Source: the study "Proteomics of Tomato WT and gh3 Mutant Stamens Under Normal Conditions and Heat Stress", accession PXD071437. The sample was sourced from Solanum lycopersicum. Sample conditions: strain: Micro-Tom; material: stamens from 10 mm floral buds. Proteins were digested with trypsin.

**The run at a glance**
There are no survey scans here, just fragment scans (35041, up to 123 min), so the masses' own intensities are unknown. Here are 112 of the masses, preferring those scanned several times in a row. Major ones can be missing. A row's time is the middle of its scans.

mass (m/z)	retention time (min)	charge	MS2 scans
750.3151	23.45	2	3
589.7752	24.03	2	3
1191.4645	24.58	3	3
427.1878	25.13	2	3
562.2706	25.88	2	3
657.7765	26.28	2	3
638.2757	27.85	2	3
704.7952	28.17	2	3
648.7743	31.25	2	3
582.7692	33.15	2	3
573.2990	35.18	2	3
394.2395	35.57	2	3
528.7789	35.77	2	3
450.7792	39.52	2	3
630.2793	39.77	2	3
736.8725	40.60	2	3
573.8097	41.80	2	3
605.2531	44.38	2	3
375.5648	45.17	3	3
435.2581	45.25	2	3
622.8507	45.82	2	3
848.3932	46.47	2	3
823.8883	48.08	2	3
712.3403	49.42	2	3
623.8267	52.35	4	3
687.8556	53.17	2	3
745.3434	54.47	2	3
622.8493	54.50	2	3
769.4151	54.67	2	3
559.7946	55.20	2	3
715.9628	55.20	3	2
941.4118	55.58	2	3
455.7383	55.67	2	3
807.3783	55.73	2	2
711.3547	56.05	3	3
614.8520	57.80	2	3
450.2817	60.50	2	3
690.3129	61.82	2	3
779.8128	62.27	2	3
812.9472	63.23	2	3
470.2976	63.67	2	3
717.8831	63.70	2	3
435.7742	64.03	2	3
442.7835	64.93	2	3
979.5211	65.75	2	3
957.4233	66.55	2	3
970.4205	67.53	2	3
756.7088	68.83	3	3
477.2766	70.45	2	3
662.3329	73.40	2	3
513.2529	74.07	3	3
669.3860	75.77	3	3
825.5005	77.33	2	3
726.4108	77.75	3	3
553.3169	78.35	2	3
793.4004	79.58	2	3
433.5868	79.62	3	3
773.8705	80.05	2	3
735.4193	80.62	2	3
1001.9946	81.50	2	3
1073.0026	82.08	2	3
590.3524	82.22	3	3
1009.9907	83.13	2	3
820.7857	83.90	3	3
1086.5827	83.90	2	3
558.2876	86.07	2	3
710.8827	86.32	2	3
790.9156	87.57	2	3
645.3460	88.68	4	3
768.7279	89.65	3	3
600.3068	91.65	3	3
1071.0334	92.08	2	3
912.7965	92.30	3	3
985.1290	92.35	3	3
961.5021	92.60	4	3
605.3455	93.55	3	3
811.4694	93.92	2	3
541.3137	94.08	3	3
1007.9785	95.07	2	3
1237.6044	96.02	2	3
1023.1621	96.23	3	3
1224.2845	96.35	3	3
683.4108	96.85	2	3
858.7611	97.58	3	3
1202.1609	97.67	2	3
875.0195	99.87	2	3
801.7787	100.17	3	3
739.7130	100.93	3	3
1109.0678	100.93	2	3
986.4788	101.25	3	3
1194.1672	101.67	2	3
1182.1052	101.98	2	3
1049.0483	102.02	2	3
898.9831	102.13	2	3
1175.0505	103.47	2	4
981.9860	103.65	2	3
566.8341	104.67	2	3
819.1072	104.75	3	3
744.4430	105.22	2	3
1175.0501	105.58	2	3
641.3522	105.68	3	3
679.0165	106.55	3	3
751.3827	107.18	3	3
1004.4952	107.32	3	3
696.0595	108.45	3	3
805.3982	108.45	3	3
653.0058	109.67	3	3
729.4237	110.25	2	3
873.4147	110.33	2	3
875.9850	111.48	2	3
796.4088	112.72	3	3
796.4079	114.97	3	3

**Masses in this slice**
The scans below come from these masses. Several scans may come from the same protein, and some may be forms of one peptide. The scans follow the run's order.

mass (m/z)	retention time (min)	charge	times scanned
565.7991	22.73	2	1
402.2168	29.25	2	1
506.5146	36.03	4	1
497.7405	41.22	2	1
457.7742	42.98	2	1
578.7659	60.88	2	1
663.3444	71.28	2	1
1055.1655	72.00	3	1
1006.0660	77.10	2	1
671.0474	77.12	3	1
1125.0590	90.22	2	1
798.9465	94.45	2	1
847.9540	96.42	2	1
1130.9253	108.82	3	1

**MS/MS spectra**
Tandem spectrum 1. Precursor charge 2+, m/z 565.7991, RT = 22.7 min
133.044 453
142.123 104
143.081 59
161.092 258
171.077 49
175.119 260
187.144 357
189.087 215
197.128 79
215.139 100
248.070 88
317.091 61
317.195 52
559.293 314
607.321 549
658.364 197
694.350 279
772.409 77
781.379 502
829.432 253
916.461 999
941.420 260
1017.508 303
Annotated peaks: y1 +R = 175.119; y3 +AA = 317.195; y5 +NQ = 559.293; y6 +V = 658.364; y7 +N = 772.409; y8 +G = 829.432; y9 +S = 916.461; y10 +T = 1017.508; b2 +IT = 215.139; b2-H2O = 197.128; a2 = 187.144; internal-AA = 143.081; internal-TS-CO = 161.092; internal-TS-H2O = 171.077; internal-TS = 189.087
Call: ITSGNVNQAAR [99%]

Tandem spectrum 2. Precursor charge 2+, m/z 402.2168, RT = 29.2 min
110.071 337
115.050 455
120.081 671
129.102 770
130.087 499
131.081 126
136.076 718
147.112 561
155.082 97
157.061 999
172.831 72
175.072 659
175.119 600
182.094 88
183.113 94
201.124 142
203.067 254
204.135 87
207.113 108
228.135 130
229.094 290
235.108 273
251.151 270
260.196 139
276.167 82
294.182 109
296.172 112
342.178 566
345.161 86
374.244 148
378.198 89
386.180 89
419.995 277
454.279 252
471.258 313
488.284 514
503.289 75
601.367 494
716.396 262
Annotated peaks: y1 +K = 147.112; y2 +L = 260.196; y3 +N = 374.244; y4 +N = 488.284; y5 +L = 601.367; y6 +D = 716.396; b2 +SD = 203.067; y1-H2O = 129.102; y1-NH3 = 130.087; y4-NH3 = 471.258; a2 = 175.072; internal-LNN = 342.178
Call: SDLNNLK [98%]

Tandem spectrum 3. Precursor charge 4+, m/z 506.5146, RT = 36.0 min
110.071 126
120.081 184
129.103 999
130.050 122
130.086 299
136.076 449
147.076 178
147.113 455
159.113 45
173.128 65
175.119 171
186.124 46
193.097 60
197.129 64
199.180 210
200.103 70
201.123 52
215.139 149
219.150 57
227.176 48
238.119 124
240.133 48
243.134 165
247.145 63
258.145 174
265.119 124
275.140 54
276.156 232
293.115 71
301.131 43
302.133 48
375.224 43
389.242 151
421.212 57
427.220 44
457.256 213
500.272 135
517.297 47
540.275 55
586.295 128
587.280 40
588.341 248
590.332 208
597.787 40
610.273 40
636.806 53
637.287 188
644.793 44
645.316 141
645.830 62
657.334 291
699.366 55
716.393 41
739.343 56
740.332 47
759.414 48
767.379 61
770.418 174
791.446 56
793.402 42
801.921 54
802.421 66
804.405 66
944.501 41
Annotated peaks: y1 +K = 147.113; y2 +E = 276.156; y3 +L = 389.242; b2 +EL = 243.134; b12++ = 767.379; y1-H2O = 129.103; y1-NH3 = 130.086; y2-H2O = 258.145; a2 = 215.139
Call: ELLEM(ox)QEKLQKM(ox)TLEK [55%]

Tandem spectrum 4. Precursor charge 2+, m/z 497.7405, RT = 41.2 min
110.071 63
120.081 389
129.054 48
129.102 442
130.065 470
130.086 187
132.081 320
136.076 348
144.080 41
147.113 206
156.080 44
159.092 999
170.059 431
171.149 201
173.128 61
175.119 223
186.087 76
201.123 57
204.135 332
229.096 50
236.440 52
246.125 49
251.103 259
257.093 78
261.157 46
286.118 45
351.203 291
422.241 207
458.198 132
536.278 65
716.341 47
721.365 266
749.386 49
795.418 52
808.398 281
Annotated peaks: y1 +K = 147.113; y2 +G = 204.135; y3 +F = 351.203; y4 +A = 422.241; y5 +N = 536.278; y7 +GQ = 721.365; y8 +S = 808.398; y1-H2O = 129.102; y1-NH3 = 130.086; a2 = 246.125; internal-GQ = 186.087; imm F = 120.081; imm W = 159.092
Call: WSGQNAFGK [99%]

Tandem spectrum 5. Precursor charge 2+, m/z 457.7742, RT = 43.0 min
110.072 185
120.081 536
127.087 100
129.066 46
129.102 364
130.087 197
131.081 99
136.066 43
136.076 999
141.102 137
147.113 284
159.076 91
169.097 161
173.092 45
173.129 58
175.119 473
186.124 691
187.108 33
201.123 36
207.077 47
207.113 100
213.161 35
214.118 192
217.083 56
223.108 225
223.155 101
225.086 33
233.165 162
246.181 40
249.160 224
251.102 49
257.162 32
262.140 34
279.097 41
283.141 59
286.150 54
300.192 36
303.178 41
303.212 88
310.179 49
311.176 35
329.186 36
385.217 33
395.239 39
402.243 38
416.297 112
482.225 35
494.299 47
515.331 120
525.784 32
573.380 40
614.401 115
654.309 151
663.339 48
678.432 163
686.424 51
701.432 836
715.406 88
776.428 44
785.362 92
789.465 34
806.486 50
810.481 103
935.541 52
Annotated peaks: y1 +R = 175.119; y2 +Q = 303.178; y3 +V = 402.243; y4 +L = 515.331; y5 +V = 614.401; y6 +S = 701.432; b2 +NV = 214.118; y2-NH3 = 286.150; y3-NH3 = 385.217; b3-H2O = 283.141; a2 = 186.124; internal-SVL = 300.192
Call: NVSVLVQR [99%]

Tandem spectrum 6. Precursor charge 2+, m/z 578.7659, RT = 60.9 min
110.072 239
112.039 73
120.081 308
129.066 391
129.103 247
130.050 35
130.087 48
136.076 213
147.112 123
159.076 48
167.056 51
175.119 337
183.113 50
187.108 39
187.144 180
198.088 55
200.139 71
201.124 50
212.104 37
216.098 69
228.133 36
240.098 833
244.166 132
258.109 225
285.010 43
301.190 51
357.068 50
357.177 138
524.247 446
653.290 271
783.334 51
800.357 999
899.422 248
Annotated peaks: y1 +R = 175.119; y4 +GYE = 524.247; y5 +E = 653.290; y6 +F = 800.357; y7 +V = 899.422; b1 +(ac)-S = 130.050; b2 +Q = 258.109; b3 +V = 357.177; y6-NH3 = 783.334; b2-H2O = 240.098; internal-QV-CO = 200.139; internal-QV = 228.133; imm F = 120.081; imm Y = 136.076
Call: (ac)-SQVFEGYER [99%]

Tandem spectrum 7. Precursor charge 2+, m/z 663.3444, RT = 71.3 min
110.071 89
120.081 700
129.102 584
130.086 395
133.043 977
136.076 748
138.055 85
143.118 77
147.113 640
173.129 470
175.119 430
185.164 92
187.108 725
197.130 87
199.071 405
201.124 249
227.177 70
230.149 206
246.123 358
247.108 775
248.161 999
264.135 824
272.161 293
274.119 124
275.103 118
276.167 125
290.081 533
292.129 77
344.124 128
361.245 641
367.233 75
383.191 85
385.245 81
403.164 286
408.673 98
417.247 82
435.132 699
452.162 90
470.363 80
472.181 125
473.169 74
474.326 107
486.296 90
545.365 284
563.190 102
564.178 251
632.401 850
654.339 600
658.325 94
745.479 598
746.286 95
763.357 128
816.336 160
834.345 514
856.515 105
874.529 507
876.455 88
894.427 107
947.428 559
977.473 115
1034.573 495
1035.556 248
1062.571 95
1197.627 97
Annotated peaks: y1 +K = 147.113; y2 +T = 248.161; y3 +L = 361.245; y4 +I = 474.326; y5 +A = 545.365; y6 +S = 632.401; y7 +L = 745.479; y8 +E = 874.529; y9 +C(cam) = 1034.573; y10 +Y = 1197.627; b2 +QY = 292.129; b3 +C(cam) = 452.162; y1-H2O = 129.102; y1-NH3 = 130.086; y2-H2O = 230.149; y8-H2O = 856.515; b2-H2O = 274.119; b2-NH3 = 275.103; b3-NH3 = 435.132; b4-H2O = 563.190; b4-NH3 = 564.178; b7-H2O = 834.345; b8-H2O = 947.428; a2 = 264.135; precursor-H2O++ = 654.339; internal-LS-CO = 173.129; internal-LS = 201.124; internal-IL = 227.177; internal-LSA = 272.161; internal-C(cam)E = 290.081; internal-LSAI = 385.245; internal-C(cam)EL = 403.164; imm C(cam) = 133.043; imm Y = 136.076
Call: QYC(cam)ELSAILTK [99%]

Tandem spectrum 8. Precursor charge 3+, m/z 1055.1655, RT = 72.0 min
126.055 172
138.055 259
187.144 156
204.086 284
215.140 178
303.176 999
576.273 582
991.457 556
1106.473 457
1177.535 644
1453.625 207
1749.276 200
Annotated peaks: y2 +QR = 303.176; y5 +SAD = 576.273; y9 = 991.457; y10 +D = 1106.473; y11 +A = 1177.535; b2 +IT = 215.140; a2 = 187.144
Call: ITSGNVNQAARDELLESGMADANMVSADQR [60%]

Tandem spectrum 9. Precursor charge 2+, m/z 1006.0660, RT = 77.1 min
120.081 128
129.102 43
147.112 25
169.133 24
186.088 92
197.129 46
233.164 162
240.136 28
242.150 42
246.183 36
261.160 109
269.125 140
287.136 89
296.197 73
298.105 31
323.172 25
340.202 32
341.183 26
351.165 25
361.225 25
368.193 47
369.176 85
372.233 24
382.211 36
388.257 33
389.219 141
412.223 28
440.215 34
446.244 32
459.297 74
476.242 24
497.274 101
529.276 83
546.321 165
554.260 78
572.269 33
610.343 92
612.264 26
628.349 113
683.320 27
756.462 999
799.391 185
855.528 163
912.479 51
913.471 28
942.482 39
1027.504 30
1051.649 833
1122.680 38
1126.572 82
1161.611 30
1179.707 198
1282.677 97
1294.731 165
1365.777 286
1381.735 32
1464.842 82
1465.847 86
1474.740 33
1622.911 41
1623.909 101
Annotated peaks: y1 +K = 147.112; y3 +QL = 388.257; y4 +A = 459.297; y5 +S = 546.321; y7 +PI = 756.462; y8 +V = 855.528; y10 +PV = 1051.649; y11 +A = 1122.680; y12 +G = 1179.707; y13 +D = 1294.731; y14 +A = 1365.777; y15 +V = 1464.842; y17 +GT = 1622.911; b2 +FI = 261.160; b3 +Q = 389.219; b4 +G = 446.244; y1-H2O = 129.102; b5-H2O = 529.276; b6-H2O = 628.349; a2 = 233.164; a3 = 361.225; internal-PV-CO = 169.133; internal-QG = 186.088; internal-PV = 197.129; internal-IQ = 242.150; internal-QGT-H2O = 269.125; internal-QGT = 287.136; internal-PVV = 296.197; internal-PISAQ = 497.274; imm F = 120.081; y15 iso1 = 1465.847
Call: FIQGTVADGAPVVPISAQLK [99%]

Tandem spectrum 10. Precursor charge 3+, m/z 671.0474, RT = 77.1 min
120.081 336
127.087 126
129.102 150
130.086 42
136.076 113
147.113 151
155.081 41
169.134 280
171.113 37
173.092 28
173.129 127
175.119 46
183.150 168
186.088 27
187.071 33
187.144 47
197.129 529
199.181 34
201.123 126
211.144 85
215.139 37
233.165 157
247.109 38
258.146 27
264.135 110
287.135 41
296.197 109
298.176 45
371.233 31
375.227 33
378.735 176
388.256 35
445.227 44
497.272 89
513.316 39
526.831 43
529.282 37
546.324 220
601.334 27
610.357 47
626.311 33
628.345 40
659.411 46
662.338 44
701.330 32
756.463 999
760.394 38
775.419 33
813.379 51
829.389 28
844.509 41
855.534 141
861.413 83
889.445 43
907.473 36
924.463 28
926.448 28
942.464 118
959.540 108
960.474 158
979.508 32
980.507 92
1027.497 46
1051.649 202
Same neutral mass as scan 9, at another charge and at about the same time. Shared peaks include that scan's y1, y3, y5, y7, y8 and y10.
Annotated peaks: y1 +K = 147.113; y3 +QL = 388.256; y5 +SA = 546.324; y6 +I = 659.411; y7 +P = 756.463; y7++ = 378.735; y8 +V = 855.534; y10 +PV = 1051.649; b9 = 889.445; b10 +A = 960.474; y1-H2O = 129.102; y1-NH3 = 130.086; y3-NH3 = 371.233; b5-H2O = 529.282; b6-H2O = 628.345; b10-H2O = 942.464; a2 = 233.165; internal-PV-CO = 169.134; internal-VA = 171.113; internal-TV-CO = 173.129; internal-PI-CO = 183.150; internal-QG = 186.088; internal-AD = 187.071; internal-PV = 197.129; internal-TV = 201.123; internal-PI = 211.144; internal-GTV = 258.146; internal-QGT = 287.135; internal-PVV = 296.197; internal-PIS = 298.176; internal-PISAQ = 497.272; internal-PISAQL = 610.357; imm F = 120.081
Call: FIQGTVADGAPVVPISAQLK [90%]

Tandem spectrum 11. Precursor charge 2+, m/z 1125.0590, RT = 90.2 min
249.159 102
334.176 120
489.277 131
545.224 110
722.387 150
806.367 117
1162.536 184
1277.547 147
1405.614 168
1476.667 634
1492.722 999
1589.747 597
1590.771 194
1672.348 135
Annotated peaks: y4 = 489.277; y7 +DSD = 806.367; y10 +IQD = 1162.536; y11 +D = 1277.547; y12 +Q = 1405.614; y13 +A = 1476.667; y14 +L = 1589.747; b3 +IYG = 334.176; a2 = 249.159
Call: IYGLNVLAQDIQDDSDNVTR [90%]

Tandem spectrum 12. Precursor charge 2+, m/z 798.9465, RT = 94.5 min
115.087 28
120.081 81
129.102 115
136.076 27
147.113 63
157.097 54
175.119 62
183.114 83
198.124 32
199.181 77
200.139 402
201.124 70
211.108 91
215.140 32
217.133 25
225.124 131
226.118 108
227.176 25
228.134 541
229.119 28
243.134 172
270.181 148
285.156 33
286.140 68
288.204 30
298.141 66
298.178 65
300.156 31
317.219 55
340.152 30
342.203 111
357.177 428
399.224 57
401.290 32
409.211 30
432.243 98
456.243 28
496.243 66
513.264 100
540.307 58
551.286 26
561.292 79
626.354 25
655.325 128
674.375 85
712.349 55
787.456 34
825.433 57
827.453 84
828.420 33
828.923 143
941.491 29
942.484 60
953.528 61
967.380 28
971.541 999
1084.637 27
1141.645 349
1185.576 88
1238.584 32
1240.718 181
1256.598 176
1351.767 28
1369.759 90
Annotated peaks: y1 +K = 147.113; y3 +GI = 317.219; y4 +D = 432.243; y5 +E = 561.292; y6 +L = 674.375; y7 +L = 787.456; y9 +PS = 971.541; y10 +I = 1084.637; y11 +G = 1141.645; y12 +V = 1240.718; y13 +E = 1369.759; b2 +NL = 228.134; b3 +E = 357.177; b4 +V = 456.243; b5 +G = 513.264; b6 +I = 626.354; y1-H2O = 129.102; y9-H2O = 953.528; y13-H2O = 1351.767; b2-NH3 = 211.108; b3-NH3 = 340.152; b5-NH3 = 496.243; a2 = 200.139; internal-VG = 157.097; internal-SL-H2O = 183.114; internal-LL-CO = 199.181; internal-SL = 201.124; internal-LE-CO = 215.140; internal-LE-H2O = 225.124; internal-LL = 227.176; internal-EV = 229.119; internal-LE = 243.134; internal-VGI = 270.181; internal-EVG = 286.140; internal-IPS = 298.178; internal-LEV = 342.203; internal-LEVG = 399.224; internal-PSLLE = 540.307
Call: NLEVGIPSLLEDGIK [99%]

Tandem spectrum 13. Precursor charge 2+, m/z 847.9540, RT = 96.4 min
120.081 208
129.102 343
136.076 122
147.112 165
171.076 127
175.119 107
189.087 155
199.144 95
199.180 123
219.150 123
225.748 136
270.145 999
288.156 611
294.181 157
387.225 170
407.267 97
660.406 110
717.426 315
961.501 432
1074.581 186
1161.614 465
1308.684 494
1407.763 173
Annotated peaks: y1 +K = 147.112; y2 +F = 294.181; y3 +L = 407.267; y6 +PGV = 660.406; y7 +G = 717.426; y9 +DE = 961.501; y10 +L = 1074.581; y11 +S = 1161.614; y12 +F = 1308.684; y13 +V = 1407.763; b2 +TS = 189.087; b3 +V = 288.156; b4 +V = 387.225; y1-H2O = 129.102; b2-H2O = 171.076; b3-H2O = 270.145; internal-VV = 199.144; imm F = 120.081
Call: TSVVFSLDEGPGVLFK [99%]

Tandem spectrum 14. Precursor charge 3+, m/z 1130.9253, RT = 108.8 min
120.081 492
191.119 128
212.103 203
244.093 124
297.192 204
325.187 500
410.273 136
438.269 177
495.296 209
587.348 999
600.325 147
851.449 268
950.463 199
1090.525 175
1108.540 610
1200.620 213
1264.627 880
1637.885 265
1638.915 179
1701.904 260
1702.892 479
Annotated peaks: y5 = 587.348; y8 +TM(ox)D = 950.463; y10 +GT = 1108.540; y12 +GV = 1264.627; y17 = 1701.904; y17++ = 851.449; y10-H2O = 1090.525; y17-CH4SO = 1637.885; internal-PGG = 212.103; internal-NE = 244.093; internal-AVPG = 325.187; internal-PGGLIG = 495.296; imm F = 120.081
Call: IVSLFAEQNELQFAVPGGLIGVGTTM(ox)DPTLTR [60%]

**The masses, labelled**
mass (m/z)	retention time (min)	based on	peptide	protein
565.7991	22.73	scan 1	ITSGNVNQAAR	Vesicle transport v-SNARE N-terminal domain-containing protein (A0A3Q7FT74)
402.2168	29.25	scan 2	SDLNNLK	Vesicle transport v-SNARE N-terminal domain-containing protein (A0A3Q7FT74)
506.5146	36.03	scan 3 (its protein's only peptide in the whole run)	ELLEM(ox)QEKLQKM(ox)TLEK (uncertain)	HMG box domain-containing protein (A0A3Q7HWM5), if the peptide is right (rests on one peptide)
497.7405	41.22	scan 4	WSGQNAFGK	Carboxypeptidase (A0A3Q7HWB4)
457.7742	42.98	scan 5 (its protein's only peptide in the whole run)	NVSVLVQR	Uncharacterized protein (A0A3Q7EFL8) (rests on one peptide)
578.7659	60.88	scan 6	(ac)-SQVFEGYER	Vesicle transport v-SNARE N-terminal domain-containing protein (A0A3Q7FT74)
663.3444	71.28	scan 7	QYC(cam)ELSAILTK	Vesicle transport v-SNARE N-terminal domain-containing protein (A0A3Q7FT74)
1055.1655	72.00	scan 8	ITSGNVNQAARDELLESGMADANMVSADQR (uncertain)	Vesicle transport v-SNARE N-terminal domain-containing protein (A0A3Q7FT74), if the peptide is right
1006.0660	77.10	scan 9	FIQGTVADGAPVVPISAQLK	protein-synthesizing GTPase (A0A3Q7JFK3)
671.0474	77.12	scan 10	FIQGTVADGAPVVPISAQLK	protein-synthesizing GTPase (A0A3Q7JFK3)
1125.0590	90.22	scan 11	IYGLNVLAQDIQDDSDNVTR	Arogenate dehydratase (A0A3Q7J1V8)
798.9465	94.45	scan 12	NLEVGIPSLLEDGIK	Carboxypeptidase (A0A3Q7HWB4)
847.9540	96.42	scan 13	TSVVFSLDEGPGVLFK	Arogenate dehydratase (A0A3Q7J1V8)
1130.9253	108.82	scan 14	IVSLFAEQNELQFAVPGGLIGVGTTM(ox)DPTLTR (uncertain)	protein-synthesizing GTPase (A0A3Q7JFK3), if the peptide is right

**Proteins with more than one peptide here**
- Scans 1, 2, 6 and 7: 4 peptides of Vesicle transport v-SNARE N-terminal domain-containing protein (LOC101266321, A0A3Q7FT74). These scans cover residues 2-21, 79-85 and 91-101 of its 221 residues. Scan 8 may belong here too.
- Scans 4 and 12: 2 peptides of Carboxypeptidase (A0A3Q7HWB4). These scans cover residues 556-570 and 596-604 of its 667 residues.
- Scans 11 and 13: 2 peptides of Arogenate dehydratase (A0A3Q7J1V8). These scans cover residues 260-279 and 298-313 of its 399 residues.